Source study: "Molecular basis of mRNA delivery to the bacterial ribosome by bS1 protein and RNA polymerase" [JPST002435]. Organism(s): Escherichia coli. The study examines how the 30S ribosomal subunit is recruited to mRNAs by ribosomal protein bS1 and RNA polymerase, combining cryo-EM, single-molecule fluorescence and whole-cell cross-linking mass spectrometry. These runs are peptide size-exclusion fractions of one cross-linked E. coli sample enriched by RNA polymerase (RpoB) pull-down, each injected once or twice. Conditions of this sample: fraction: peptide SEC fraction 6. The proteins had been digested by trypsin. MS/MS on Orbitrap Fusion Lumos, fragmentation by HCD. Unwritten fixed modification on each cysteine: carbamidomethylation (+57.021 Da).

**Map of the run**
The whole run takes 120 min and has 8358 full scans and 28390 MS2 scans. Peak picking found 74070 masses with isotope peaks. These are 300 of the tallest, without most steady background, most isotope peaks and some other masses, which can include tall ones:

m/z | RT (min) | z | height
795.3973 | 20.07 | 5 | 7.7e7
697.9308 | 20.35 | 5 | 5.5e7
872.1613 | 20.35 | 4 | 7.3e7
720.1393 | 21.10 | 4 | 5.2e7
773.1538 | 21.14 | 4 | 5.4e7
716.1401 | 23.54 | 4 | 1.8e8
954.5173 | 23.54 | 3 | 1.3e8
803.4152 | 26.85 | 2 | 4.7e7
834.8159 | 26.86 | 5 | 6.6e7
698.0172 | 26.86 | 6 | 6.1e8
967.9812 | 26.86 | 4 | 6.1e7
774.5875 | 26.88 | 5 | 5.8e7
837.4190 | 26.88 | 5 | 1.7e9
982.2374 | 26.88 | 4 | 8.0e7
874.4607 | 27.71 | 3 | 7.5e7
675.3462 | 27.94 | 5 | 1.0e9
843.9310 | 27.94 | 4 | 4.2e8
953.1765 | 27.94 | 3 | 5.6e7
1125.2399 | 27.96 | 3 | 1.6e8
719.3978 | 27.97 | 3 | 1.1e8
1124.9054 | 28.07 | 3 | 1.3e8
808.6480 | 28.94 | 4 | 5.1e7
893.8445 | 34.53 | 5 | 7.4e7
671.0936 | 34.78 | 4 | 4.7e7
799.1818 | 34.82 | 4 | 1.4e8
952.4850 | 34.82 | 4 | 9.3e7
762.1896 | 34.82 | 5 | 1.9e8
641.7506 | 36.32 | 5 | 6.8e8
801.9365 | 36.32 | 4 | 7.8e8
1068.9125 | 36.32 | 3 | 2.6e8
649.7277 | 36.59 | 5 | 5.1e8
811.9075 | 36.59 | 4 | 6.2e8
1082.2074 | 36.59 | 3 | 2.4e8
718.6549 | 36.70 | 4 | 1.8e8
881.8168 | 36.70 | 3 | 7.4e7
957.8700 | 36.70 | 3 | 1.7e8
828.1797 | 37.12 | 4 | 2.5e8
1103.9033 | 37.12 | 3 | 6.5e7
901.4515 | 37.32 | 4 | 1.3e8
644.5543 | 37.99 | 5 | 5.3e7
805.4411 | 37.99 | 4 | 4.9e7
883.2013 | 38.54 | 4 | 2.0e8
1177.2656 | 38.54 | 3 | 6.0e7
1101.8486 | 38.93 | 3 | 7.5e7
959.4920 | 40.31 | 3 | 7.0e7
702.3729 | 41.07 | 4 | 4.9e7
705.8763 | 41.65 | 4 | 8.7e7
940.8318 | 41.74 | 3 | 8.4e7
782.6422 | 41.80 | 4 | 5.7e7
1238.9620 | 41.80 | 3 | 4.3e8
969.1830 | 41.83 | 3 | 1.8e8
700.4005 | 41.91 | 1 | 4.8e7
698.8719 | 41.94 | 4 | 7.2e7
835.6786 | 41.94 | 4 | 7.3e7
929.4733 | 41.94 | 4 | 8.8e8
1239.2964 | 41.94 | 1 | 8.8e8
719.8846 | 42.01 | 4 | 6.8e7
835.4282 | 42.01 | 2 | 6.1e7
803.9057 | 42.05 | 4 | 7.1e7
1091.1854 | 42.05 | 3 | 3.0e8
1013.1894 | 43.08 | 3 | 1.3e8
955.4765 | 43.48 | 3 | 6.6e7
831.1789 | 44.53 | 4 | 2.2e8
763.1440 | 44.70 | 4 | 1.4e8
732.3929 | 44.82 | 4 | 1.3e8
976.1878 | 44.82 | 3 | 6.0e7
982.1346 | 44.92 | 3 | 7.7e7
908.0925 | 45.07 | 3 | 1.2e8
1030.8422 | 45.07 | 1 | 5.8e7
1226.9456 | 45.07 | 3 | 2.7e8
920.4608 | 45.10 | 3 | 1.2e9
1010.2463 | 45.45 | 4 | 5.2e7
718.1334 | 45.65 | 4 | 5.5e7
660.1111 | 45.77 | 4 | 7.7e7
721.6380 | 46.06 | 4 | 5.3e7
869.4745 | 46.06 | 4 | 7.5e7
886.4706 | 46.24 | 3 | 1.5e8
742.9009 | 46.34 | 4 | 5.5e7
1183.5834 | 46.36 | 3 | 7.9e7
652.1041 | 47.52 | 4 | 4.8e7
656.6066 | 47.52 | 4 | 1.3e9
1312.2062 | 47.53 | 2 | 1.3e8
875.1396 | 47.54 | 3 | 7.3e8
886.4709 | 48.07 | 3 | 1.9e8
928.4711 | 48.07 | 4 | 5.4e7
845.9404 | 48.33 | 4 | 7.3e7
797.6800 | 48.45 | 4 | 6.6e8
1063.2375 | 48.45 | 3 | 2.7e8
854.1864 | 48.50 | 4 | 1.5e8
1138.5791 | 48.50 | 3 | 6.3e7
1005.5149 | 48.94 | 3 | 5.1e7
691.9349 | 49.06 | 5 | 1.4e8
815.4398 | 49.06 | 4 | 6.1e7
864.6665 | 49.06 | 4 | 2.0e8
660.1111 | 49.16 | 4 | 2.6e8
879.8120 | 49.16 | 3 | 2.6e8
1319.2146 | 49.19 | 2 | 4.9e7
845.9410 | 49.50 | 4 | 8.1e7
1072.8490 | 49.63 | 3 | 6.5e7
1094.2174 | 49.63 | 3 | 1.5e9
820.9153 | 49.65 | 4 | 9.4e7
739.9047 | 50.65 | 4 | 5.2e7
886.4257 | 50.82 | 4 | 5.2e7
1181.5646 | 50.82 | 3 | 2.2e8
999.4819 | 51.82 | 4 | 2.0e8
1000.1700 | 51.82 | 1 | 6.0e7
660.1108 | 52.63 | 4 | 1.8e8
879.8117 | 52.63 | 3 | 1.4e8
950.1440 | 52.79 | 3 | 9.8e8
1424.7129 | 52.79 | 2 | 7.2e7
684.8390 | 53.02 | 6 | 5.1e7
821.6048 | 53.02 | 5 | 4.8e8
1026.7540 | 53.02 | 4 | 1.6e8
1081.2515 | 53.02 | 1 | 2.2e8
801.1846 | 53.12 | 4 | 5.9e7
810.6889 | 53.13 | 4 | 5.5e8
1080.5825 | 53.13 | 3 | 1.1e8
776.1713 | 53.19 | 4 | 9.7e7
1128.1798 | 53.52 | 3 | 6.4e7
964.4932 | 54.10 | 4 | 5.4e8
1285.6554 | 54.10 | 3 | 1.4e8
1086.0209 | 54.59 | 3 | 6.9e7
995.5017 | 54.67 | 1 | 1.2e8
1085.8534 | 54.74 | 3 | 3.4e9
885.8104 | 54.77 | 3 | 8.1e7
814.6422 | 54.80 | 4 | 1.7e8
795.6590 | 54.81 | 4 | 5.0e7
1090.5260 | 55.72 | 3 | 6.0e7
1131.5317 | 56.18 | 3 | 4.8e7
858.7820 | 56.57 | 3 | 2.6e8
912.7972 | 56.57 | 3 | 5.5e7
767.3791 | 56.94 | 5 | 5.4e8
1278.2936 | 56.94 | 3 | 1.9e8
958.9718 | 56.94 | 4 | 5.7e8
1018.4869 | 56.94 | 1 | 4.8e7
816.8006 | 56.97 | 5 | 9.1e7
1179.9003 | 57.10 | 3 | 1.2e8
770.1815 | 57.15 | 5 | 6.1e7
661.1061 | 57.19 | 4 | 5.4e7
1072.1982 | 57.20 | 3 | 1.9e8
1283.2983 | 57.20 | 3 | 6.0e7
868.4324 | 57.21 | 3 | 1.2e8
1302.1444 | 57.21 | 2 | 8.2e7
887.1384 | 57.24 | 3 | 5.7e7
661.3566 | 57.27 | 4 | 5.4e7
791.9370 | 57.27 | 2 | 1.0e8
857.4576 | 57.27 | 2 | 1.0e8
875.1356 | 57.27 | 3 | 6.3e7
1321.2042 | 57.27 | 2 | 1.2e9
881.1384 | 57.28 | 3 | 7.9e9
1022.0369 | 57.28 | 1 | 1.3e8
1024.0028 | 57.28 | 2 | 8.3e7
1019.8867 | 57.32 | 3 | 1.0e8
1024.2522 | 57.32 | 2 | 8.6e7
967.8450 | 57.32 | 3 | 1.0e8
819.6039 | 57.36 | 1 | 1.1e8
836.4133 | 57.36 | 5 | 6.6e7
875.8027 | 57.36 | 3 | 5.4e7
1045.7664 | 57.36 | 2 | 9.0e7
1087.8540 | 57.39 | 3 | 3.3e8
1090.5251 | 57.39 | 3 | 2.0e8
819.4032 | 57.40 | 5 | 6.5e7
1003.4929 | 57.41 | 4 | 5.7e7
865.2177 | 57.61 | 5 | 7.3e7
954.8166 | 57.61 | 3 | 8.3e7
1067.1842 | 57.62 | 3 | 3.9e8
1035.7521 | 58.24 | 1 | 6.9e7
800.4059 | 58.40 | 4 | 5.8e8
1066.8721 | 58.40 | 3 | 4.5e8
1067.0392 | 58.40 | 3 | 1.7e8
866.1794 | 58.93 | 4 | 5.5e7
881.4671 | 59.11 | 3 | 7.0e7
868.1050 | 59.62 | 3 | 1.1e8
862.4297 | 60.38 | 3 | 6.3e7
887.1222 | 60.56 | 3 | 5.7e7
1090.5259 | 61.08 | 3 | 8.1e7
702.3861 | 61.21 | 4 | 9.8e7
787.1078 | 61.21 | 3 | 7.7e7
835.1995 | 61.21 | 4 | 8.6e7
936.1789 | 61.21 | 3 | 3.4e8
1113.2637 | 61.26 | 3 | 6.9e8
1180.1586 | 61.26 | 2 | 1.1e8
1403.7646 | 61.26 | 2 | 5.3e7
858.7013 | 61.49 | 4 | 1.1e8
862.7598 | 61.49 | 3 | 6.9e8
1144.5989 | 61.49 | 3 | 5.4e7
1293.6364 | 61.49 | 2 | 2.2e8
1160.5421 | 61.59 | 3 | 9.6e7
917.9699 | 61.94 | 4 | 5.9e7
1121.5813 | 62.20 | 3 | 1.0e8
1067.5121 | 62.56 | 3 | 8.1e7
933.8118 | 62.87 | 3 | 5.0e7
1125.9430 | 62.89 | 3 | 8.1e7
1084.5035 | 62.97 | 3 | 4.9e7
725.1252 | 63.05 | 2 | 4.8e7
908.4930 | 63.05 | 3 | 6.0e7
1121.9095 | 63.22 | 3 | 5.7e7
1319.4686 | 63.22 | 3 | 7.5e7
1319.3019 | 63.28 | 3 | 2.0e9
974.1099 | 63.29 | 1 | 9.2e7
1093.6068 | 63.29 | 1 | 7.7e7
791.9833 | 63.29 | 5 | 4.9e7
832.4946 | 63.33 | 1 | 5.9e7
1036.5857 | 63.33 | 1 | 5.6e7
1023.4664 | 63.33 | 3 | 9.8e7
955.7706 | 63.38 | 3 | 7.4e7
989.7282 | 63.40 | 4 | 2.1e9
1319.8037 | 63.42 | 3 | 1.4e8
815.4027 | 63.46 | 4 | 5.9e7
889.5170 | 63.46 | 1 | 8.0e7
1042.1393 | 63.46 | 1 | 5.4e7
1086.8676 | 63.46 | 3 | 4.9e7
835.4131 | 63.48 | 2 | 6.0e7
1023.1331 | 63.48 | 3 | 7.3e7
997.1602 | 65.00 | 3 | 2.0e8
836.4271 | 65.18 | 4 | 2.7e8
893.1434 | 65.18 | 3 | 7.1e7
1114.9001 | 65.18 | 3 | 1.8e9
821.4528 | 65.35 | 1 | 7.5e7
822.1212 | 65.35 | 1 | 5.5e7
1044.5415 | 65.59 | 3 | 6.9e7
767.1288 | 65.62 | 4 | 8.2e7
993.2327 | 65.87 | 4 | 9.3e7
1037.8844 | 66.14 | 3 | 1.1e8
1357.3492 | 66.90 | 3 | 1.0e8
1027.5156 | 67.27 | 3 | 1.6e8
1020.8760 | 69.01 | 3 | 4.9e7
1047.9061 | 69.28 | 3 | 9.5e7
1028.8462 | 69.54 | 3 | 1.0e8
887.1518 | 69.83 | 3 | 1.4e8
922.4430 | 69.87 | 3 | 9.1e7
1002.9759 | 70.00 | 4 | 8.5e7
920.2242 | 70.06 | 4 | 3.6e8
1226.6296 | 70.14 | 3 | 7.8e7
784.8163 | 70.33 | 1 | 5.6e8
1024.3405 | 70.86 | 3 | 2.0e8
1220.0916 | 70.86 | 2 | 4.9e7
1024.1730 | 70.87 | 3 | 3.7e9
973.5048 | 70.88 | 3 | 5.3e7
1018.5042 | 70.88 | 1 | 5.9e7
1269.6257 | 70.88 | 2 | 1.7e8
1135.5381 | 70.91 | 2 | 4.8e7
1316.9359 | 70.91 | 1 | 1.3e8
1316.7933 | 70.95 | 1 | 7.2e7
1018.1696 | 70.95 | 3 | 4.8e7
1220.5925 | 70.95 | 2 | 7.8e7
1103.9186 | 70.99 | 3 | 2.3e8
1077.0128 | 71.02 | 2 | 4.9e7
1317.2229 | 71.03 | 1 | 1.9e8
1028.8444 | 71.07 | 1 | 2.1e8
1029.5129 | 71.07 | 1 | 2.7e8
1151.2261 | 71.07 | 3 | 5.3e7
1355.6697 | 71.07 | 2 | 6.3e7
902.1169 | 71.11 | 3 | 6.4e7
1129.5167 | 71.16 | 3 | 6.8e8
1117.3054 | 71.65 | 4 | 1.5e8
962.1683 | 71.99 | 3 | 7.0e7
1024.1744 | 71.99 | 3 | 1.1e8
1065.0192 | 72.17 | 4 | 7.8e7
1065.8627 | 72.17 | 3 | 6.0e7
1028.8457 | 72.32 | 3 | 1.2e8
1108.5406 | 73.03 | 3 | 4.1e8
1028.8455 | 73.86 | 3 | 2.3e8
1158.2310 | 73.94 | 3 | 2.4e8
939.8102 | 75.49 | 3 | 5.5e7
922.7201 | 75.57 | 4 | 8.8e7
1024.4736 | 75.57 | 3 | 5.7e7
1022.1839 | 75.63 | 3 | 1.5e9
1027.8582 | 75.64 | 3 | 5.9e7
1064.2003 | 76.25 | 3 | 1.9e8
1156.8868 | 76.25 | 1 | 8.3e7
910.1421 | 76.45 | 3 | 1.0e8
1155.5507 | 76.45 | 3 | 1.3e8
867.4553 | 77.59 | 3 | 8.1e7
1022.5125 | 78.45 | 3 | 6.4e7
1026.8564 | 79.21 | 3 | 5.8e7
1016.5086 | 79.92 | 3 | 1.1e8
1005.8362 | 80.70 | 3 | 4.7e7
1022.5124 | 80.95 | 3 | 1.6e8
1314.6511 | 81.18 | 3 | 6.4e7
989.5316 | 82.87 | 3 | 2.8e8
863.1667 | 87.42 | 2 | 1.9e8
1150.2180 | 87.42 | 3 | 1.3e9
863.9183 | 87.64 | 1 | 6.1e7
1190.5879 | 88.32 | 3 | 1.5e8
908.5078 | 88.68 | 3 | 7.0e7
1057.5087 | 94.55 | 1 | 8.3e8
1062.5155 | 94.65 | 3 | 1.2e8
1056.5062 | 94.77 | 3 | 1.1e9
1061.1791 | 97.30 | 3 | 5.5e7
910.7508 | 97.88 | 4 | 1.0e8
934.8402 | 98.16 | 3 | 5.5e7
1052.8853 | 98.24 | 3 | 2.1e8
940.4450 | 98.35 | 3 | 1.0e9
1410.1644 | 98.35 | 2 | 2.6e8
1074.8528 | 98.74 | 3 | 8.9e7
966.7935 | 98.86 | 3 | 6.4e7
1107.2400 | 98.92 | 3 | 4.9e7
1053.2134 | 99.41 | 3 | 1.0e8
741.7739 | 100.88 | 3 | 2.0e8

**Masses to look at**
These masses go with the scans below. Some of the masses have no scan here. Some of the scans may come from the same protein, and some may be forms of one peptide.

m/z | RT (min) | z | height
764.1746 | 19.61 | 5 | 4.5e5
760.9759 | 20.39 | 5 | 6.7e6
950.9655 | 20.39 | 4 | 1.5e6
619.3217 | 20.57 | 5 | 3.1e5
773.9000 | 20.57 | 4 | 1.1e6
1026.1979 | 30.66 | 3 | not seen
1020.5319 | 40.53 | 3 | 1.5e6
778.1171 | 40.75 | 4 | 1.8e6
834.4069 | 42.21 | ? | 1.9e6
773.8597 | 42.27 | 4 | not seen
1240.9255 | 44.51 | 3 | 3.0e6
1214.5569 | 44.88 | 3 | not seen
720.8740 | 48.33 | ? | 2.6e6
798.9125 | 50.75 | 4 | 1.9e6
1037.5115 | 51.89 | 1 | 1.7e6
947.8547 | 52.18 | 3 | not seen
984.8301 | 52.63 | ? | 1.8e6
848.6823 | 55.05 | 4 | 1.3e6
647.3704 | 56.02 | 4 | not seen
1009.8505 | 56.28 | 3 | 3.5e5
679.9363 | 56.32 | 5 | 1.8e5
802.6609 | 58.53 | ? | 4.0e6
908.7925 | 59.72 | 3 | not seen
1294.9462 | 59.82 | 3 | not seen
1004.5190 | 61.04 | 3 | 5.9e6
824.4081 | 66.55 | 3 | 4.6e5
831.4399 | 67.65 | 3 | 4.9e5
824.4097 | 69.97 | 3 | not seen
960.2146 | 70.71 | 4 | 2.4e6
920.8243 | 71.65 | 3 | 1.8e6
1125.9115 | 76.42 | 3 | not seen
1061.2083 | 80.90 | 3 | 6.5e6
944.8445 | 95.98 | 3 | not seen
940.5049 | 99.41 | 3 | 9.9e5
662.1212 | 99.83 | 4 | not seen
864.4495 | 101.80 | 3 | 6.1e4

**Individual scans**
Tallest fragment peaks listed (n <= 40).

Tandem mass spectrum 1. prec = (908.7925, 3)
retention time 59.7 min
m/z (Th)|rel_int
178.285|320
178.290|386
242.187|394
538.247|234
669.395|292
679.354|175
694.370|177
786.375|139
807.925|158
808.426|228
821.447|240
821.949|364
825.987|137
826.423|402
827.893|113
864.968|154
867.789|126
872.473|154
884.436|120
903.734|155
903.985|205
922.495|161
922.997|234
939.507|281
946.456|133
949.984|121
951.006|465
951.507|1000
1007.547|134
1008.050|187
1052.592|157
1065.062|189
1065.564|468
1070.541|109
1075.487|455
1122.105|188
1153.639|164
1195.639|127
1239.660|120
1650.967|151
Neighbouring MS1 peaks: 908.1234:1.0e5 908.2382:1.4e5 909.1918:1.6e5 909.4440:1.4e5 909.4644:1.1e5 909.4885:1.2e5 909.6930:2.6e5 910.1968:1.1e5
Explained peaks: y6 (679.354), b14^2+ (786.375), y7 (826.423), b15-H2O^2+ (827.893), b16-H2O^2+ (884.436), y8 (939.507), b17^2+ (949.984), y9 (1052.592), b10 (1070.541), y10 (1153.639)
First choice: AAEELEKEGINCNLTLLFSFAQAR
Confidence: probable

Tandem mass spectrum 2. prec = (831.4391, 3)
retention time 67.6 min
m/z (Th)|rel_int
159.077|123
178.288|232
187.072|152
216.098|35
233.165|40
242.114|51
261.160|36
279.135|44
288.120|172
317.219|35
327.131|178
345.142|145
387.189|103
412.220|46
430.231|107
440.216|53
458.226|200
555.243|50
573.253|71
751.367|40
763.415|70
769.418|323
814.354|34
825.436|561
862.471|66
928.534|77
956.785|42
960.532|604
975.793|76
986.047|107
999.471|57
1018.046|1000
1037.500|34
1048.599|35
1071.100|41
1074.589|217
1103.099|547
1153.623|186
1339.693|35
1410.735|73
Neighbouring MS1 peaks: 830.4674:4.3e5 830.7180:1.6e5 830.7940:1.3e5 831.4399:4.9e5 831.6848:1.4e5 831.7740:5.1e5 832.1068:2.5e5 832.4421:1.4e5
Explained peaks: a2 (159.077), b2 (187.072), b3 (288.120), y3 (317.219), b4-H2O (327.131), b4 (345.142), internal TGID (387.189), a5 (430.231), b5-H2O (440.216), b5 (458.226), b6-H2O (555.243), b6 (573.253), y7 (751.367), y22^3+ (769.418), parent-H2O^3+ (825.436), y16^2+ (862.471), y18-CH4SO^2+ (928.534), y18^2+ (960.532), y19-CH4SO^2+ (986.047), y19^2+ (1018.046), y21-CH4SO^2+ (1071.100), y20^2+ (1074.589), y21^2+ (1103.099), b12 (1153.623), y12 (1339.693), y13 (1410.735)
First choice: DATGIDPVSLIAFDKVVM(ox)TADAVK
Confidence: probable

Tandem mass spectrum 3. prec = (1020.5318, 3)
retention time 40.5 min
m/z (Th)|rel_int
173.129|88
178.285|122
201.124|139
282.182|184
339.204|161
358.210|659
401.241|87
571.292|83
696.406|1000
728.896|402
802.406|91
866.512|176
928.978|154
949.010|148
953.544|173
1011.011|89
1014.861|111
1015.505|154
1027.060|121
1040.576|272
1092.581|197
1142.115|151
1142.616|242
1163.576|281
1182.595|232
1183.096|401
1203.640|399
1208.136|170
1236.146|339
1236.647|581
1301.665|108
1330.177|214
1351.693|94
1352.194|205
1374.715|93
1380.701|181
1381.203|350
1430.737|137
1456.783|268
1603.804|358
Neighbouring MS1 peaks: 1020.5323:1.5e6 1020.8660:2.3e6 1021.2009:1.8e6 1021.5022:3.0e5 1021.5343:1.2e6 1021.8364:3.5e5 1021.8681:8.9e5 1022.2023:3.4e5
Explained peaks: a2 (173.129), b2 (201.124), b3-H2O (282.182), internal PLQ (339.204), y3 (358.210), b4 (401.241), b6-H2O (571.292), y6 (696.406), y14^2+ (728.896), b15^2+ (802.406), y8 (866.512), b18^2+ (928.978), y18^2+ (949.010), y9 (953.544), parent-NH3^3+ (1014.861), y19^2+ (1027.060), y10 (1040.576), y20^2+ (1092.581), y21^2+ (1142.115), y21^2+ iso1 (1142.616), b11 (1163.576), b23^2+ (1182.595), b23^2+ iso1 (1183.096), y11 (1203.640), y23^2+ (1236.146), y23^2+ iso1 (1236.647), y24^2+ (1301.665), y25^2+ (1330.177), b26^2+ (1351.693), b26^2+ iso1 (1352.194), y26^2+ (1380.701), y26^2+ iso1 (1381.203), y14 (1456.783), b15 (1603.804)
First choice: VTVTGMGMVMRPITEPGVYSSGIPLQPNK
Confidence: secure

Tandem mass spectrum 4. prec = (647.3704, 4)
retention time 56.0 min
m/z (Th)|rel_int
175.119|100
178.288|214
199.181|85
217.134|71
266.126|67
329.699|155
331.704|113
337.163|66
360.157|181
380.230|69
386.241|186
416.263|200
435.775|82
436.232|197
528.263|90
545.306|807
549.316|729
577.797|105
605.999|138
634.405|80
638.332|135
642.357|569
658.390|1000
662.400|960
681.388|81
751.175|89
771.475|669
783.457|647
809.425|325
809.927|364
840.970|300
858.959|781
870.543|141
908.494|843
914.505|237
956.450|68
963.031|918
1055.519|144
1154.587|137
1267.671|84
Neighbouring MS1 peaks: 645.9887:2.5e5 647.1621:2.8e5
Explained peaks: y1 (175.119), b3 (266.126), y5^2+ (329.699), b7^2+ (331.704), b4 (337.163), internal PFD (360.157), b8^2+ (380.230), y6^2+ (386.241), y3 (416.263), y7^2+ (435.775), b5 (436.232), y4 (545.306), b6 (549.316), b17^3+ (605.999), a7 (634.405), y16^3+ (642.357), y5 (658.390), b7 (662.400), b19^3+ (681.388), y6 (771.475), y13^2+ (783.457), b15^2+ (809.425), b15^2+ iso1 (809.927), y14^2+ (840.970), b16^2+ (858.959), y7 (870.543), b17^2+ (908.494), y15^2+ (914.505), y16^2+ (963.031)
First choice: GHAAVLLPFDPVRDEVVLIEQIR
Confidence: secure

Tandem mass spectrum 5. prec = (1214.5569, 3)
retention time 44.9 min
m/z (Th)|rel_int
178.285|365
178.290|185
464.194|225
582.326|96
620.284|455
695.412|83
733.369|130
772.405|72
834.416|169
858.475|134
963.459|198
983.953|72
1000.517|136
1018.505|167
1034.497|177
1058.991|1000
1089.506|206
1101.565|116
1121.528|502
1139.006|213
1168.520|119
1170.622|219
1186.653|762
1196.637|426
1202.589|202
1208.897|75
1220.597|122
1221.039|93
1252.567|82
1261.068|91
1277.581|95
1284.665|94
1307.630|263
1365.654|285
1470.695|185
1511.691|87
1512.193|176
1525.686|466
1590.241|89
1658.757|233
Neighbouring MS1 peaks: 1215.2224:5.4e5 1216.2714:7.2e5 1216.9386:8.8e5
Explained peaks: y3 (464.194), internal PGKDAI (582.326), y5 (620.284), y6 (733.369), y7 (834.416), y8 (963.459), y9 (1034.497), y19^2+ (1058.991), b10 (1089.506), y10 (1121.528), y20^2+ (1139.006), b11 (1202.589), y11 (1220.597), b22-NH3^2+ (1252.567), b22^2+ (1261.068), y12 (1307.630), b12 (1365.654), y13 (1470.695), b27^2+ (1511.691), b27^2+ iso1 (1512.193), b13 (1525.686), y15 (1658.757)
First choice: AFCEPGKDAILYCPPTYGMYSVSAETIGVECR
Confidence: probable

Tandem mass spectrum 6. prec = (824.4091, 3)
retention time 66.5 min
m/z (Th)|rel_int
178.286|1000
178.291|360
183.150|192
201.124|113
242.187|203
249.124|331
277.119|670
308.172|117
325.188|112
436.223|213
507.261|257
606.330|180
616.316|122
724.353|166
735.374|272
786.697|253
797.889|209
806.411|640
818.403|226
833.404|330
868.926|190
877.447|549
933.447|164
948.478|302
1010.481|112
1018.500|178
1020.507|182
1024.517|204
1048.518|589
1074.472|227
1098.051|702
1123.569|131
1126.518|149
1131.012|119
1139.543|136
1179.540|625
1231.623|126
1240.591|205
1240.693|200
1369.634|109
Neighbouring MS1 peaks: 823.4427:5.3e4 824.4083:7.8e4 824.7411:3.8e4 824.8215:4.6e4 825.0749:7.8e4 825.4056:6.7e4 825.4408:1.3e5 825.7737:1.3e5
Explained peaks: a2 (249.124), b2 (277.119), y4 (436.223), y5 (507.261), y6 (606.330), b11^2+ (616.316), b13^2+ (724.353), y7 (735.374), b14^2+ (797.889), y8 (806.411), parent-H2O^3+ (818.403), b15^2+ (833.404), b16^2+ (868.926), y9 (877.447), b17^2+ (933.447), y18^2+ (948.478), b19^2+ (1018.500), y10 (1024.517), y20^2+ (1048.518), y21^2+ (1098.051), y11 (1139.543), b11 (1231.623), y12 (1240.591), y13 (1369.634)
First choice: FEVGE(me)GIEKVETDFAAEVAAMSK
Confidence: favoured

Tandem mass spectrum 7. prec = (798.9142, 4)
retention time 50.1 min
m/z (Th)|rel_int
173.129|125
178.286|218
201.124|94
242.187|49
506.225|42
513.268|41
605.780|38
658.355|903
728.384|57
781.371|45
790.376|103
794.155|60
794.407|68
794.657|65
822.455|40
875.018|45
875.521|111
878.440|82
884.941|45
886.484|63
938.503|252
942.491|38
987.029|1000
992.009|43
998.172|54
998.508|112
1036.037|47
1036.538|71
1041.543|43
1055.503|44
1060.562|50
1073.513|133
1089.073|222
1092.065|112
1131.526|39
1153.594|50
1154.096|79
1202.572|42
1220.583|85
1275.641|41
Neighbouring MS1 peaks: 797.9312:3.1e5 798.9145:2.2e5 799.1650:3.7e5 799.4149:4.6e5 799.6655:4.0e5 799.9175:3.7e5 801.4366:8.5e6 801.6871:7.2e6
Explained peaks: a2 (173.129), b2 (201.124), b6-H2O (513.268), y18^3+ (658.355), parent-H2O^4+ (794.407), parent-NH3^4+ (794.657), y17^2+ (938.503), y18^2+ (987.029), y28^3+ (998.172), y28^3+ iso1 (998.508), b11-H2O (1055.503), y19^2+ (1060.562), b11 (1073.513), y20^2+ (1089.073), y21^2+ (1153.594), y21^2+ iso1 (1154.096), b12-H2O (1202.572), b12 (1220.583)
First choice: SIASTALNEEGFPPDVIEAALAHVDKNEVR
Confidence: uncertain

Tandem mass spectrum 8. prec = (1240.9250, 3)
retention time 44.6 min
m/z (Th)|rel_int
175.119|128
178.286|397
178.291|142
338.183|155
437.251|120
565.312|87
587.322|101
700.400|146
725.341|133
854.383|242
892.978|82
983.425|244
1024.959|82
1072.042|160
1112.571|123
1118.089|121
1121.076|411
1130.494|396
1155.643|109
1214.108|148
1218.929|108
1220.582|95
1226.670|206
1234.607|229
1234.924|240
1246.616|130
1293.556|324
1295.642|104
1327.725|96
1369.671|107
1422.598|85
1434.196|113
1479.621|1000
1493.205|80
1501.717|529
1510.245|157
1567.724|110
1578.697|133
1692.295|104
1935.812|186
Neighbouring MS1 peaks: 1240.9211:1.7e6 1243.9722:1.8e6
Explained peaks: y1 (175.119), y2 (338.183), y3 (437.251), y4 (565.312), b5 (587.322), y5 (725.341), y6 (854.383), b17^2+ (892.978), y7 (983.425), y16^2+ (1024.959), b21-NH3^2+ (1112.571), b21^2+ (1121.076), y8 (1130.494), b11 (1155.643), b23^2+ (1214.108), parent-NH3^3+ (1234.924), y9 (1293.556), b24^2+ (1295.642), b13 (1327.725), y10 (1422.598), y11 (1479.621), y12 (1578.697), y15 (1935.812)
First choice: VVMEKPLGTSLATSQEINDQVGEYFEECQVYR as its M+1 isotope
Confidence: probable

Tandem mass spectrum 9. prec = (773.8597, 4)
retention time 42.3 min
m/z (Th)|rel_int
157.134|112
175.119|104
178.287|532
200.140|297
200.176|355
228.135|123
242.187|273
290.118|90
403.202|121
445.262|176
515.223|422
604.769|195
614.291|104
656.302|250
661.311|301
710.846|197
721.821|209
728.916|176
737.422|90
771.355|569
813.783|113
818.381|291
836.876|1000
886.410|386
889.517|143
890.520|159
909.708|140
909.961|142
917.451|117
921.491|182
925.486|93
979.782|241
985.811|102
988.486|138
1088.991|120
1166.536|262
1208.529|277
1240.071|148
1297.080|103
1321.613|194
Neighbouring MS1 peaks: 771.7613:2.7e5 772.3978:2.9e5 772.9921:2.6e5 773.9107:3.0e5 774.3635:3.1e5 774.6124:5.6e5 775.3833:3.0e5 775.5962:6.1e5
Explained peaks: y1 (175.119), internal AVG (228.135), y5 (515.223), b11^2+ (604.769), y6 (614.291), b12^2+ (661.311), b13^2+ (710.846), y14^2+ (721.821), y15^2+ (771.355), y8 (818.381), y16^2+ (836.876), y17^2+ (886.410), y9 (917.451), y10 (988.486), b22^2+ (1166.536), b11 (1208.529), b23^2+ (1240.071), b12 (1321.613)
First choice: GVCDLADKYDALVMVDDSHAVGFVGEN(-nh3)GR
Confidence: outside chance

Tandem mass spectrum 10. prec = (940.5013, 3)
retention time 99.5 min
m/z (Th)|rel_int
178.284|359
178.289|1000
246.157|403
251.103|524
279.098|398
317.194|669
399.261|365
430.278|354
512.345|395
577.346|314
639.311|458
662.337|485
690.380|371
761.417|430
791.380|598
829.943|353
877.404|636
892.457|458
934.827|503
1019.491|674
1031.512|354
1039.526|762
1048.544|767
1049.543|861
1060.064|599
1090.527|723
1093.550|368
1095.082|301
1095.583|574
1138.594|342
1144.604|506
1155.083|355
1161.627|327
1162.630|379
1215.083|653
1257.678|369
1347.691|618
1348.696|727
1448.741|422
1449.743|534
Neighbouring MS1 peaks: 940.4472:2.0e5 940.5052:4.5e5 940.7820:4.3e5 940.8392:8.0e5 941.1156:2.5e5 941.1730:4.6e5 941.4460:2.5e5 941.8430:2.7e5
Explained peaks: y2 (246.157), y3 (317.194), y4 (430.278), y5 (577.346), b9 (1031.512), y9 (1048.544), y9 iso1 (1049.543), b10 (1144.604), y10 (1161.627), y10 iso1 (1162.630), b11 (1257.678), y12 (1347.691), y12 iso1 (1348.696), y13 (1448.741), y13 iso1 (1449.743)
First choice: LKDM(ox)ALEDVLIITGELDENLFLAAR as its M+1 isotope
Confidence: favoured

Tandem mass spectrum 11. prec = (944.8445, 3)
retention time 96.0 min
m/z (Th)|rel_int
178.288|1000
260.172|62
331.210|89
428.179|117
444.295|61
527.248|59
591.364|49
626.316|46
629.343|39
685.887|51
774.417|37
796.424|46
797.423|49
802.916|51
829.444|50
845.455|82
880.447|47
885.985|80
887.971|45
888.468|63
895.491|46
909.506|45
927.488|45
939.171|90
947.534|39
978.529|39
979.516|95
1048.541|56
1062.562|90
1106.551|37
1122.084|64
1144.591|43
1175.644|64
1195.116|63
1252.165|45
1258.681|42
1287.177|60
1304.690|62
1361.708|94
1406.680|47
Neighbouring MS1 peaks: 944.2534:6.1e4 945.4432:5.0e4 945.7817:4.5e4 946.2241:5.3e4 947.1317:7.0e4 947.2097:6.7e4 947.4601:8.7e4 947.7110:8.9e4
Explained peaks: y2 (260.172), y3 (331.210), y4 (444.295), y5 (591.364), b11^2+ (629.343), b12^2+ (685.887), b15^2+ (829.444), b16^2+ (885.985), parent-NH3^3+ (939.171), y8 (947.534), y9 (1062.562), b10 (1144.591), y10 (1175.644), b21^2+ (1195.116), b23^2+ (1287.177), y11 (1304.690), y12 (1361.708)
First choice: LKDM(ox)ALEDVLIITGELDENLFLAAR(me)
Confidence: probable

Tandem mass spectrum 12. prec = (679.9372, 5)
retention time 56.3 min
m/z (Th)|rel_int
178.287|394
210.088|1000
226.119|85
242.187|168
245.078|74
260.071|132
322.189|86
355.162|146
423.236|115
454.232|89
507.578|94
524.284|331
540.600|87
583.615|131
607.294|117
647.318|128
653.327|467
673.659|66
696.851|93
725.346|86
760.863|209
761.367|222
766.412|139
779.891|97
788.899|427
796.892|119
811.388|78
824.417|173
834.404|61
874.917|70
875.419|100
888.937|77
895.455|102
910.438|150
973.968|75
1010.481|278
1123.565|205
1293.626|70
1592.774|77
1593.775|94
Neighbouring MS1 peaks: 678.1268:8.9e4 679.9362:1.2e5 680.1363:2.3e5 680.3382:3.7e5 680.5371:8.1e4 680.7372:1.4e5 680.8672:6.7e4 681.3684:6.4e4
Explained peaks: none
First choice: unassigned

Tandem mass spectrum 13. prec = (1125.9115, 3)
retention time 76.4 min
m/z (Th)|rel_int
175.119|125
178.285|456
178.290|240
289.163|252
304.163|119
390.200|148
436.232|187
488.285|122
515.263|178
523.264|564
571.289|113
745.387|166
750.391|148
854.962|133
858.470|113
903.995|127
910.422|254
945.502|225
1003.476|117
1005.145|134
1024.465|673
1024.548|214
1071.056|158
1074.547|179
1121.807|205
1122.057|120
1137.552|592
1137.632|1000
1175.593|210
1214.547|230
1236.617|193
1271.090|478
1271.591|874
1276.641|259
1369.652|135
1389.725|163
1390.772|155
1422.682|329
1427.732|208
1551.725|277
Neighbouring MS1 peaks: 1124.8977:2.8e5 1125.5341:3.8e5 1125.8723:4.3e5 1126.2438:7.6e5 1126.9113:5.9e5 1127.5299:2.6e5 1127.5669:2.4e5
Explained peaks: y1 (175.119), y3 (289.163), y4 (436.232), b4 (515.263), y5 (523.264), y7 (750.391), b17-H2O^2+ (903.995), y8 (910.422), y9 (1024.465), b9 (1024.548), y10 (1137.552), b10 (1137.632), y11 (1236.617), b13 (1390.772), y13 (1422.682), y14 (1551.725)
First choice: THLYPIGELLPGVYATVEGEVLNCNISFGGR
Confidence: secure

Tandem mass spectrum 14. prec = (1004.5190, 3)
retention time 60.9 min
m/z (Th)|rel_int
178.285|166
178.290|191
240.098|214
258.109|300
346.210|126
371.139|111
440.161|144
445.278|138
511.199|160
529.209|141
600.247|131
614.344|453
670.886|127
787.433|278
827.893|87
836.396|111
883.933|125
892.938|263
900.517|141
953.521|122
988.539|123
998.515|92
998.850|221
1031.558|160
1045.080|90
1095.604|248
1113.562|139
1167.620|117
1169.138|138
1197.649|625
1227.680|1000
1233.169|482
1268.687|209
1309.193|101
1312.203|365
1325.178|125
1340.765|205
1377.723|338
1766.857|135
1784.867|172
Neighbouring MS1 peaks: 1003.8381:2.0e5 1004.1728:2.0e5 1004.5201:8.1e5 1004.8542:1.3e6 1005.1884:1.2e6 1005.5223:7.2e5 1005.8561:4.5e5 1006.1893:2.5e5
Explained peaks: b2-H2O (240.098), b2 (258.109), y3 (346.210), b3-H2O (371.139), y4 (445.278), b5-H2O (529.209), b6-H2O (600.247), y12^2+ (614.344), y13^2+ (670.886), y8 (787.433), b17^2+ (836.396), b18-H2O^2+ (883.933), b18^2+ (892.938), y9 (900.517), y20^2+ (988.539), parent-H2O^3+ (998.515), parent-NH3^3+ (998.850), y10 (1031.558), y21^2+ (1045.080), y22^2+ (1095.604), y23^2+ (1169.138), y24^2+ (1197.649), y12 (1227.680), y25^2+ (1233.169), y26^2+ (1268.687), y27^2+ (1312.203), y13 (1340.765), y28^2+ (1377.723), b18-H2O (1766.857), b18 (1784.867)
First choice: EQMSAAGFTLAGADHAIIPVMLGDAVVAQK
Confidence: secure

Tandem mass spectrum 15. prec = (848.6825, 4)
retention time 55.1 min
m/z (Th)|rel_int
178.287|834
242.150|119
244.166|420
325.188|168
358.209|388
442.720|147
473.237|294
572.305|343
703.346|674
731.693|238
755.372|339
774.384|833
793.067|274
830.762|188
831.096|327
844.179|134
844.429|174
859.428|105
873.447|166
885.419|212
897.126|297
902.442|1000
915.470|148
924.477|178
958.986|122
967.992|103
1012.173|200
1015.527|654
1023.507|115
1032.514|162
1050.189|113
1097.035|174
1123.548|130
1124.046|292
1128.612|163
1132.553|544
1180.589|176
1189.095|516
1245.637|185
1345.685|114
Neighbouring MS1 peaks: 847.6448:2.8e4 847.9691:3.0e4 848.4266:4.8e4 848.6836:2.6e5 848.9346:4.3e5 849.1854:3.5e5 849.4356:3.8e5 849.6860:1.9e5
Explained peaks: internal IQ (242.150), y2 (244.166), y3 (358.209), y8-H2O^2+ (442.720), y4 (473.237), y5 (572.305), y6 (703.346), b19^3+ (731.693), b20^3+ (755.372), y7 (774.384), b21^3+ (793.067), b22^3+ (830.762), b22^3+ iso1 (831.096), parent-H2O^4+ (844.179), parent-NH3^4+ (844.429), b15-NH3^2+ (859.428), b23^3+ (873.447), y8-NH3 (885.419), b24^3+ (897.126), y8 (902.442), b16-H2O^2+ (915.470), b16^2+ (924.477), b17-H2O^2+ (958.986), b17^2+ (967.992), b27^3+ (1012.173), y9 (1015.527), b18-H2O^2+ (1023.507), b18^2+ (1032.514), b28^3+ (1050.189), b19^2+ (1097.035), b20-H2O^2+ (1123.548), b20-NH3^2+ (1124.046), y10 (1128.612), b20^2+ (1132.553), b21-NH3^2+ (1180.589), b21^2+ (1189.095), b22^2+ (1245.637)
First choice: QKEDLYKELNLADSSLSEEALIQAMVDNPK
Confidence: probable

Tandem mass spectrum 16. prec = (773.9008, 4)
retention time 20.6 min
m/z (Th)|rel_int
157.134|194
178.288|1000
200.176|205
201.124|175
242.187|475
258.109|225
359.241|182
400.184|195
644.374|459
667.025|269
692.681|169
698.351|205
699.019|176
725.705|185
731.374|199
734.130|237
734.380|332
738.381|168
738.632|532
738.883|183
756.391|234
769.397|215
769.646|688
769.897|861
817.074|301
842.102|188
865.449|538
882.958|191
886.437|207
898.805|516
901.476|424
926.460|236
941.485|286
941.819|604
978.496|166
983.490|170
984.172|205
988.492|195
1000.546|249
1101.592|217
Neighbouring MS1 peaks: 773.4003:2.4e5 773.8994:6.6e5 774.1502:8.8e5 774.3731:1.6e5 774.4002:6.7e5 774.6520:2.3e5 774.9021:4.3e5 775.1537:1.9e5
Explained peaks: y3 (359.241), b4 (400.184), y6 (644.374), b19^3+ (698.351), b20^3+ (731.374), y26^4+ (738.381), y26^4+ iso1 (738.632), y26^4+ iso2 (738.883), y7-NH3 (756.391), parent-H2O^4+ (769.397), parent-NH3^4+ (769.646), parent-NH3^4+ iso1 (769.897), b22^3+ (817.074), y23^3+ (865.449), y15^2+ (882.958), y8 (901.476), y25^3+ (941.485), y25^3+ iso1 (941.819), y26^3+ (984.172), y9 (1000.546), y10 (1101.592)
First choice: AAQEVANHLGTVHHEIHFTVQEGLDAIR
Confidence: probable

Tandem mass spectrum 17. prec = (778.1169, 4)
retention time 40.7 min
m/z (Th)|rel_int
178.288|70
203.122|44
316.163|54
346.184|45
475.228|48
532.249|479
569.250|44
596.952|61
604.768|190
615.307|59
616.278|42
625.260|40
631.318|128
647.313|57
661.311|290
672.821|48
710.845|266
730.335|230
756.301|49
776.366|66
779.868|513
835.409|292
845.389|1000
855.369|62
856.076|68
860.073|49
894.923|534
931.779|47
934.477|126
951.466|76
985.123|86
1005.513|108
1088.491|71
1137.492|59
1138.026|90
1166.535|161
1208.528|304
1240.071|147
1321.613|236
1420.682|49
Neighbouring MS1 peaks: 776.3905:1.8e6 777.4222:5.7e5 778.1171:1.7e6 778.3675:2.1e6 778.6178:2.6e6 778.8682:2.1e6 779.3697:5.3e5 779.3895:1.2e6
Explained peaks: y6^2+ (316.163), y3 (346.184), y4 (475.228), y5 (532.249), b10^2+ (569.250), y17^3+ (596.952), b11^2+ (604.768), y12^2+ (615.307), b6 (616.278), y6 (631.318), b12^2+ (661.311), y13^2+ (672.821), b13^2+ (710.845), y14^2+ (730.335), b14^2+ (776.366), y15^2+ (779.868), y8 (835.409), y16^2+ (845.389), b24^3+ (860.073), y17^2+ (894.923), y26^3+ (931.779), y9 (934.477), y18^2+ (951.466), y27^3+ (985.123), y10 (1005.513), b20^2+ (1088.491), b10 (1137.492), b21^2+ (1138.026), b22^2+ (1166.535), b11 (1208.528), b23^2+ (1240.071), b12 (1321.613), b13 (1420.682)
First choice: GVCDLADKYDALVMVDDSHAVGFVGENGR
Confidence: secure

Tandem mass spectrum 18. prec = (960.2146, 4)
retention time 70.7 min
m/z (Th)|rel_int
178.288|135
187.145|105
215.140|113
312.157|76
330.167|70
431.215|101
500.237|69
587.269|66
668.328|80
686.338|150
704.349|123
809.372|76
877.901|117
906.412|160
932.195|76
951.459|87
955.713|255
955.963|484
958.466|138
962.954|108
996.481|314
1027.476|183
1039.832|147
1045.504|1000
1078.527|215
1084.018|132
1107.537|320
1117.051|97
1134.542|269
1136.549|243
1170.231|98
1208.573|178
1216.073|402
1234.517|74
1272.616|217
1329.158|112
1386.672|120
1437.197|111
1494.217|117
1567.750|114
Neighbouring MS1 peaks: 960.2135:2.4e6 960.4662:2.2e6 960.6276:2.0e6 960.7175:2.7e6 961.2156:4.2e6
Explained peaks: a2 (187.145), b2 (215.140), b3-H2O (312.157), b3 (330.167), b4 (431.215), b5-H2O (500.237), b6-H2O (587.269), b7-H2O (686.338), b7 (704.349), y15^2+ (809.372), y16^2+ (877.901), y17^2+ (906.412), parent-H2O^4+ (955.713), parent-NH3^4+ (955.963), y26^3+ (958.466), y18^2+ (962.954), y27^3+ (996.481), y19^2+ (1027.476), y28^3+ (1045.504), y29^3+ (1078.527), y20^2+ (1084.018), y30^3+ (1107.537), y21^2+ (1134.542), y31^3+ (1136.549), y32^3+ (1170.231), y33^3+ (1208.573), y22^2+ (1216.073), y11 (1234.517), y23^2+ (1272.616), y24^2+ (1329.158), y25^2+ (1386.672), y26^2+ (1437.197), y27^2+ (1494.217), y28^2+ (1567.750)
First choice: ITDTSSVFNTDLLYTIELGHGLNVAECMAHSAMAR
Confidence: secure

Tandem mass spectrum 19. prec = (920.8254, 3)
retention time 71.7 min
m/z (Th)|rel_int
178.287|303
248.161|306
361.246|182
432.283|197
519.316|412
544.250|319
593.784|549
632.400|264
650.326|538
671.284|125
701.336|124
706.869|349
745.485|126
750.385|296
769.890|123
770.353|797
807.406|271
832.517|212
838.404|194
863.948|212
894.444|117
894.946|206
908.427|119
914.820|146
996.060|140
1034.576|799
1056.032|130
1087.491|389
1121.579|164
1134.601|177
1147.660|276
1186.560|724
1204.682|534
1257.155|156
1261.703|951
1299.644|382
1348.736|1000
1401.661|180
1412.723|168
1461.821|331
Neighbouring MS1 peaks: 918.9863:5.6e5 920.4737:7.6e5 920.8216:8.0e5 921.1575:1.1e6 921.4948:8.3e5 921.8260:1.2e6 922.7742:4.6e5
Explained peaks: y2 (248.161), y3 (361.246), y4 (432.283), y5 (519.316), b10^2+ (544.250), b11^2+ (593.784), y6 (632.400), b12^2+ (650.326), b6 (671.284), b13^2+ (706.869), y7 (745.485), b14^2+ (750.385), b15-H2O^2+ (769.890), b7 (770.353), b16^2+ (807.406), y8 (832.517), b17^2+ (863.948), parent-H2O^3+ (914.820), y20^2+ (996.060), y10 (1034.576), b21-H2O^2+ (1056.032), b10 (1087.491), b22^2+ (1121.579), y11 (1147.660), b11 (1186.560), y12 (1204.682), b25^2+ (1257.155), y13 (1261.703), b12 (1299.644), y14 (1348.736), b13 (1412.723), y15 (1461.821)
First choice: SHLMSDVPYGVLLSGGLDSSIISAITK
Confidence: secure

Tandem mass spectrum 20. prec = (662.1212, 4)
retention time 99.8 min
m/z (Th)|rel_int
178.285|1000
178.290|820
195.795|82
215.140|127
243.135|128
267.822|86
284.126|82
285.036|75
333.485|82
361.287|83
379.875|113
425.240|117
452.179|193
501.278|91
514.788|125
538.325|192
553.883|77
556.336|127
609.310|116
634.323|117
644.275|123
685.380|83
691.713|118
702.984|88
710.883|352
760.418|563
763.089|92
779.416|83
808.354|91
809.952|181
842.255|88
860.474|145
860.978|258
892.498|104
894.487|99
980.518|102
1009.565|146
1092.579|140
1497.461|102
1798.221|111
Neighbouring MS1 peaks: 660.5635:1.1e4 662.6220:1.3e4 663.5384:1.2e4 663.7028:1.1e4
Explained peaks: a2 (215.140), b2 (243.135), b4-H2O (425.240), b5-H2O (538.325), b5 (556.336), y5 (609.310), y13^2+ (710.883), y14^2+ (760.418), y7 (779.416), y15^2+ (809.952), y16^2+ (860.474), y16^2+ iso1 (860.978), y8 (892.498), y18-NH3^2+ (980.518), b9-H2O (1009.565), y10 (1092.579)
First choice: ELVTLLEQTVVNTLAELGIEAHPR
Confidence: probable

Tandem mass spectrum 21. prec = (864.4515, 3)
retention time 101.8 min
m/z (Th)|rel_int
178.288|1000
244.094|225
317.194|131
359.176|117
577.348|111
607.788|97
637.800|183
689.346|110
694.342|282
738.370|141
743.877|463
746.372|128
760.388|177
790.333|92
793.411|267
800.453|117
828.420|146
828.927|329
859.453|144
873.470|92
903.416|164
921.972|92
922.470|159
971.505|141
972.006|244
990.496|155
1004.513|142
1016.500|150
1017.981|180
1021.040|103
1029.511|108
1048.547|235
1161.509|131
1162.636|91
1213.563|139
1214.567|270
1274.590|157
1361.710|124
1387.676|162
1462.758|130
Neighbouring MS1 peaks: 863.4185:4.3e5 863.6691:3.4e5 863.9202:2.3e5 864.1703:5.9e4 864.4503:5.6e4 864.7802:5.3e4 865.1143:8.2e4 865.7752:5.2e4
Explained peaks: y3 (317.194), y5 (577.348), b7 (790.333), b8 (903.416), b9 (1016.500), y9 (1048.547), y12 (1361.710), y13 (1462.758)
First choice: DM(ox)ALEDVLIITGE(me)LDENLFLAAR
Confidence: outside chance

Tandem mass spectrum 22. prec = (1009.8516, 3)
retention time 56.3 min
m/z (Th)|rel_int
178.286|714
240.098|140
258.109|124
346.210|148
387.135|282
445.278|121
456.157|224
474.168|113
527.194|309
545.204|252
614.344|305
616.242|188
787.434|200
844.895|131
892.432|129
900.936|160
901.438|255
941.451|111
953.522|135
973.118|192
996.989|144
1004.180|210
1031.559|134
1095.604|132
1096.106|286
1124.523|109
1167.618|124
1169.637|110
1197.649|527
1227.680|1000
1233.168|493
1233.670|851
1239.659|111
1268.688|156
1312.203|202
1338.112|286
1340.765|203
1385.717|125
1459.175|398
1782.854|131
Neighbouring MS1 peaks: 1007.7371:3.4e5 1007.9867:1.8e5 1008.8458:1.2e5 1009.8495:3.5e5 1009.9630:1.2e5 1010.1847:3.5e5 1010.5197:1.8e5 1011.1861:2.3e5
Compared with scan 14, this peptide measures about 16.00 Da heavier. Shared peaks include that scan's y12, y12^2+, y13, y22^2+, y24^2+, y25^2+, y26^2+ and y27^2+. Shifted by that mass, divided by the ion's charge: scan 14's b18^2+ to 900.936, y28^2+ to 1385.717.
Explained peaks: b2-H2O (240.098), b2 (258.109), y3 (346.210), b3-H2O (387.135), y4 (445.278), b4-H2O (474.168), b5-H2O (545.204), y12^2+ (614.344), b6-H2O (616.242), y8 (787.434), b18^2+ (900.936), b18^2+ iso1 (901.438), parent-NH3^3+ (1004.180), y10 (1031.559), y22^2+ (1095.604), y22^2+ iso1 (1096.106), y24^2+ (1197.649), y12 (1227.680), y25^2+ (1233.168), y25^2+ iso1 (1233.670), y26^2+ (1268.688), y27^2+ (1312.203), y13 (1340.765), y28^2+ (1385.717), b18-H2O (1782.854)
First choice: EQM(ox)SAAGFTLAGADHAIIPVMLGDAVVAQK
Confidence: probable

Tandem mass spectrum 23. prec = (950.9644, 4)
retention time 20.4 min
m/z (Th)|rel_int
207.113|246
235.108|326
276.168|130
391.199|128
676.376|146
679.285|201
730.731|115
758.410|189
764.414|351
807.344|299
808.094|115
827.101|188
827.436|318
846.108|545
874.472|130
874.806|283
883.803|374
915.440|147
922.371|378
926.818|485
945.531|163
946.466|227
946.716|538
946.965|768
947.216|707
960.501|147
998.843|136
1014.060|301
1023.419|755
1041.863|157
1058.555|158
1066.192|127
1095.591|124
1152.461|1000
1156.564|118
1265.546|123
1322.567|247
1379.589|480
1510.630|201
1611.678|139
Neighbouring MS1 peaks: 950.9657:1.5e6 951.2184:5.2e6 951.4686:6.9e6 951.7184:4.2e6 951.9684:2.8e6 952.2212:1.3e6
Explained peaks: a2 (207.113), b2 (235.108), y2 (276.168), b4 (391.199), b19^3+ (676.376), y5 (679.285), b20^3+ (730.731), b21^3+ (764.414), y6 (807.344), b22^3+ (808.094), b23^3+ (827.101), b23^3+ iso1 (827.436), b24^3+ (846.108), b25^3+ (883.803), y7 (922.371), b26^3+ (926.818), b18^2+ (945.531), parent-H2O^4+ (946.466), parent-NH3^4+ (946.716), parent-NH3^4+ iso1 (946.965), parent-NH3^4+ iso2 (947.216), b27^3+ (960.501), b28^3+ (998.843), b19^2+ (1014.060), y8 (1023.419), b10 (1058.555), y28^3+ (1066.192), b20^2+ (1095.591), y9 (1152.461), y31^3+ (1156.564), y10 (1265.546), y11 (1322.567), y12 (1379.589), y13 (1510.630), y14 (1611.678)
First choice: AYVGVDPVKEPIPVRPTAHYTMGGIETDQNCETR
Confidence: secure

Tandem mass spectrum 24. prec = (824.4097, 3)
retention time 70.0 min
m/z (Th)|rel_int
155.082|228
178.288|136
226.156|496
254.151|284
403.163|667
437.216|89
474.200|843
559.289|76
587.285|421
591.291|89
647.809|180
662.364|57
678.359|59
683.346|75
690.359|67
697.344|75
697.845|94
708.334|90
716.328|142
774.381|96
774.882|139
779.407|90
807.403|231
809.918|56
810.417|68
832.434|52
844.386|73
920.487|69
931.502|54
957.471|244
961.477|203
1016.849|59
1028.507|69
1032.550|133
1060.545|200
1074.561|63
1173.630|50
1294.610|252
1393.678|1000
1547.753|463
Explained peaks: none
First choice: unidentified

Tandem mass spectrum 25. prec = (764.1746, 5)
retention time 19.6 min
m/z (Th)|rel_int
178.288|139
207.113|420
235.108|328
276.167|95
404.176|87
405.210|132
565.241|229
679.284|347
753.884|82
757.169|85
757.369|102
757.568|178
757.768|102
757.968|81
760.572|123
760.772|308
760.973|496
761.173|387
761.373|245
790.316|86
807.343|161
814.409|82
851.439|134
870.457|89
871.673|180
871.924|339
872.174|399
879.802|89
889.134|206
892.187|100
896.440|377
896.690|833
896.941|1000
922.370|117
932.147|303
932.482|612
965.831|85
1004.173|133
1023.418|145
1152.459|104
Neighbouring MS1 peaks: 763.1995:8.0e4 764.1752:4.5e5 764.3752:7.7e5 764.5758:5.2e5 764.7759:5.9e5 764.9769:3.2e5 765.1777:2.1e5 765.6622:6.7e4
Compared with scan 23, the neutral mass is about 16.01 Da heavier. Shared peaks include that scan's b2, y2, y5, y6, y7, y8 and y9. Moved by the same mass, divided by the ion's charge: scan 23's b24^3+ to 851.439, b25^3+ to 889.134, b26^3+ to 932.147, b27^3+ to 965.831, b28^3+ to 1004.173.
Explained peaks: a2 (207.113), b2 (235.108), y2 (276.167), y6^2+ (404.176), y3 (405.210), y4 (565.241), y5 (679.284), parent-H2O^5+ (760.572), parent-NH3^5+ (760.772), parent-NH3^5+ iso1 (760.973), parent-NH3^5+ iso2 (761.173), parent-NH3^5+ iso3 (761.373), y6-NH3 (790.316), y6 (807.343), b24^3+ (851.439), b25^3+ (889.134), y7 (922.370), b26^3+ (932.147), b26^3+ iso1 (932.482), b27^3+ (965.831), b28^3+ (1004.173), y8 (1023.418), y9 (1152.459)
First choice: AYVGVDPVKEPIPVRPTAHYTM(ox)GGIETDQNCETR
Confidence: probable

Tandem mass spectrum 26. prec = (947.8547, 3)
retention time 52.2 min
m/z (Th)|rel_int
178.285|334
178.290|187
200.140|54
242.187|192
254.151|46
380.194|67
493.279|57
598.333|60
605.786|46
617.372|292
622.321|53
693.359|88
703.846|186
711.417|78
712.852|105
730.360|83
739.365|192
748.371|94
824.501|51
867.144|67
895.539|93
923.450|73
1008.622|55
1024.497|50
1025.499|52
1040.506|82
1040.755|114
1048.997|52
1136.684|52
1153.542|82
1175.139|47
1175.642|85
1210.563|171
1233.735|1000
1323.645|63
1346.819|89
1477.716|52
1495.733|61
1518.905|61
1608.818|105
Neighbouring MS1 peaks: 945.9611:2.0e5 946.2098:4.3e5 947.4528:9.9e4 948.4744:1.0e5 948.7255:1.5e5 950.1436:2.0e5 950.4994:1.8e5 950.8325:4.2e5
Explained peaks: b3 (380.194), b4 (493.279), y5 (598.333), b11^2+ (605.786), y12^2+ (617.372), b5 (622.321), b6 (693.359), b13-H2O^2+ (703.846), y6 (711.417), b13^2+ (712.852), b14-H2O^2+ (739.365), b14^2+ (748.371), y7 (824.501), y25^3+ (867.144), y8 (895.539), b8 (923.450), y9 (1008.622), b9 (1024.497), b9 iso1 (1025.499), y11 (1136.684), b10 (1153.542), y23^2+ (1175.139), y23^2+ iso1 (1175.642), b11 (1210.563), y12 (1233.735), b12 (1323.645), y13 (1346.819), b14-H2O (1477.716), b14 (1495.733), y15 (1518.905), b15 (1608.818)
First choice: LEHIEATETEGITALPGAIALLSHLNK
Confidence: secure

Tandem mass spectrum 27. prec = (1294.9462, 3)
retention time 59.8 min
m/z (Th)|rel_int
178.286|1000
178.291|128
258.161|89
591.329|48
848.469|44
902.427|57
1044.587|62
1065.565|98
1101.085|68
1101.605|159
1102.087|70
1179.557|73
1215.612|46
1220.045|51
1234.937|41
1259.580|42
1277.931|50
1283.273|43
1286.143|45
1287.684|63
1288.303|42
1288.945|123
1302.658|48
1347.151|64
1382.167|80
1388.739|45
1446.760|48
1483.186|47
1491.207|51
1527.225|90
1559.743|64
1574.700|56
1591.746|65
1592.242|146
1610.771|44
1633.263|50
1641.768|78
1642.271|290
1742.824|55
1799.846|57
Explained peaks: a2 (258.161), y5 (591.329), y8 (848.469), b8 (902.427), y10 (1044.587), y20^2+ (1065.565), y21^2+ (1101.085), y11 (1101.605), y23^2+ (1215.612), y12 (1287.684), parent-H2O^3+ (1288.945), y26^2+ (1382.167), y13 (1388.739), y27^2+ (1491.207), y30-NH3^2+ (1633.263), y30^2+ (1641.768), y30^2+ iso1 (1642.271)
First choice: WVDSITEAW(diox)AM(ox)DNDAPKPYQAGTWGPVASVAMITR
Confidence: uncertain

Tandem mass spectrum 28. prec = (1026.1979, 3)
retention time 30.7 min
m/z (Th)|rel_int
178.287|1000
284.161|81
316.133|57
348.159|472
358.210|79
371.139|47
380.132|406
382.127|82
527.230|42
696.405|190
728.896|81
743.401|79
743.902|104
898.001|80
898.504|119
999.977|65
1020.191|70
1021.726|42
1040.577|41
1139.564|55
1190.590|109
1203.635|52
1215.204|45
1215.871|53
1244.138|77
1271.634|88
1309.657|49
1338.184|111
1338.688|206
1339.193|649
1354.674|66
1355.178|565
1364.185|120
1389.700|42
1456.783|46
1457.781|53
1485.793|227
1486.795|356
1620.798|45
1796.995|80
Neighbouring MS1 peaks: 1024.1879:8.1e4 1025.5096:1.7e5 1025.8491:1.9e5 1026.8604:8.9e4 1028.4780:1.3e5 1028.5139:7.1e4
Explained peaks: y3 (358.210), y6 (696.405), y14^2+ (728.896), parent-NH3^3+ (1020.191), y10 (1040.577), b23^2+ (1190.590), y11 (1203.635), y23^2+ (1244.138), y24^2+ (1309.657), y25^2+ (1338.184), y25^2+ iso1 (1338.688), b13 (1389.700), y14 (1456.783), y14 iso1 (1457.781)
First choice: VTVTGMGM(ox)VMRPITEPGVYSSGIPLQPNK as its M+1 isotope
Confidence: uncertain
Other candidates: VTVTGMGMVM(ox)RPITEPGVYSSGIPLQPNK as its M+1 isotope, uncertain
The doubt is over which residue is modified.

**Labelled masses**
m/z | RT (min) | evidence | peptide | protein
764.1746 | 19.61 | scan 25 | AYVGVDPVKEPIPVRPTAHYTM(ox)GGIETDQNCETR | frdA
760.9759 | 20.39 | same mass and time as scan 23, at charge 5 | AYVGVDPVKEPIPVRPTAHYTMGGIETDQNCETR | frdA
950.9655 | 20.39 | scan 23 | AYVGVDPVKEPIPVRPTAHYTMGGIETDQNCETR | frdA
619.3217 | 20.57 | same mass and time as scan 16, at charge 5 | AAQEVANHLGTVHHEIHFTVQEGLDAIR | asnB
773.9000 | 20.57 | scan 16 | AAQEVANHLGTVHHEIHFTVQEGLDAIR | asnB
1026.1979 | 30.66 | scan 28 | VTVTGMGM(ox)VMRPITEPGVYSSGIPLQPNK as its M+1 isotope (site uncertain) | lpxD
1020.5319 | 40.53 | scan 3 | VTVTGMGMVMRPITEPGVYSSGIPLQPNK | lpxD
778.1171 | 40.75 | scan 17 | GVCDLADKYDALVMVDDSHAVGFVGENGR | kbl
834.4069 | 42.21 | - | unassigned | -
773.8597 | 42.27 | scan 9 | GVCDLADKYDALVMVDDSHAVGFVGEN(-nh3)GR (only a guess) | kbl, if the peptide is right
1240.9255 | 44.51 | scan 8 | VVMEKPLGTSLATSQEINDQVGEYFEECQVYR as its M+1 isotope | zwf
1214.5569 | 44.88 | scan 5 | AFCEPGKDAILYCPPTYGMYSVSAETIGVECR | hisC
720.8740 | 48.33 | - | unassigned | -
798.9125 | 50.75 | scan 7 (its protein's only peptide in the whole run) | SIASTALNEEGFPPDVIEAALAHVDKNEVR (uncertain) | intA, if the peptide is right (rests on one peptide)
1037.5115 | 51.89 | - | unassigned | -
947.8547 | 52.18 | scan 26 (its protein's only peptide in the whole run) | LEHIEATETEGITALPGAIALLSHLNK | hxpA (rests on one peptide)
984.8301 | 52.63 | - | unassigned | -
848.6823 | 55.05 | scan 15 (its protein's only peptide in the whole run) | QKEDLYKELNLADSSLSEEALIQAMVDNPK | yfgD (rests on one peptide)
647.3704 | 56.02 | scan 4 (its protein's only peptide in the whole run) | GHAAVLLPFDPVRDEVVLIEQIR | nudF (rests on one peptide)
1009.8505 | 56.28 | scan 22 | EQM(ox)SAAGFTLAGADHAIIPVMLGDAVVAQK | kbl
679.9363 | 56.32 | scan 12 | unassigned | -
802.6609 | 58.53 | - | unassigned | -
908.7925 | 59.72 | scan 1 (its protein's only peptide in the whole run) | AAEELEKEGINCNLTLLFSFAQAR | talA (rests on one peptide)
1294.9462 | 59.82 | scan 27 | WVDSITEAW(diox)AM(ox)DNDAPKPYQAGTWGPVASVAMITR (only a guess) | zwf, if the peptide is right
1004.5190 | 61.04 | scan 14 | EQMSAAGFTLAGADHAIIPVMLGDAVVAQK | kbl
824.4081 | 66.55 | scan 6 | FEVGE(me)GIEKVETDFAAEVAAMSK (uncertain) | tsf, if the peptide is right
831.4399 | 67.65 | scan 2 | DATGIDPVSLIAFDKVVM(ox)TADAVK | rplD
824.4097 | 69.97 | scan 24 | unassigned | -
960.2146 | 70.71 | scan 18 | ITDTSSVFNTDLLYTIELGHGLNVAECMAHSAMAR | frdA
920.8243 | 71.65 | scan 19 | SHLMSDVPYGVLLSGGLDSSIISAITK | asnB
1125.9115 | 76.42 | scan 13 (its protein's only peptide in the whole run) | THLYPIGELLPGVYATVEGEVLNCNISFGGR | recG (rests on one peptide)
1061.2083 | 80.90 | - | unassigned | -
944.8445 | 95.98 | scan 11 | LKDM(ox)ALEDVLIITGELDENLFLAAR(me) | rplD
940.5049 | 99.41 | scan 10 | LKDM(ox)ALEDVLIITGELDENLFLAAR as its M+1 isotope (uncertain) | rplD, if the peptide is right
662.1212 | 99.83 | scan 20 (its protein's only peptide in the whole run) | ELVTLLEQTVVNTLAELGIEAHPR | lipB (rests on one peptide)
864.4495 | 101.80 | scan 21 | DM(ox)ALEDVLIITGE(me)LDENLFLAAR (only a guess) | rplD, if the peptide is right

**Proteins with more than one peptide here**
- Scans 2 and 11: 2 peptides of Large ribosomal subunit protein uL4 (rplD, P60725). These scans cover residues 138-162 and 171-194 of its 201 residues. Scans 10 and 21 may belong here too.
- Scans 14, 17 and 22: 2 peptides of 2-amino-3-ketobutyrate coenzyme A ligase (kbl, P0AB78). These scans cover residues 195-223 and 311-340 of its 398 residues. Scan 9 may belong here too.
- Scans 16 and 19: 2 peptides of Asparagine synthetase B [glutamine-hydrolyzing] (asnB, P22106). These scans cover residues 222-248 and 283-310 of its 554 residues.
- Scans 18, 23 and 25: 2 peptides of Fumarate reductase flavoprotein subunit (frdA, P00363). These scans cover residues 338-371 and 492-526 of its 602 residues.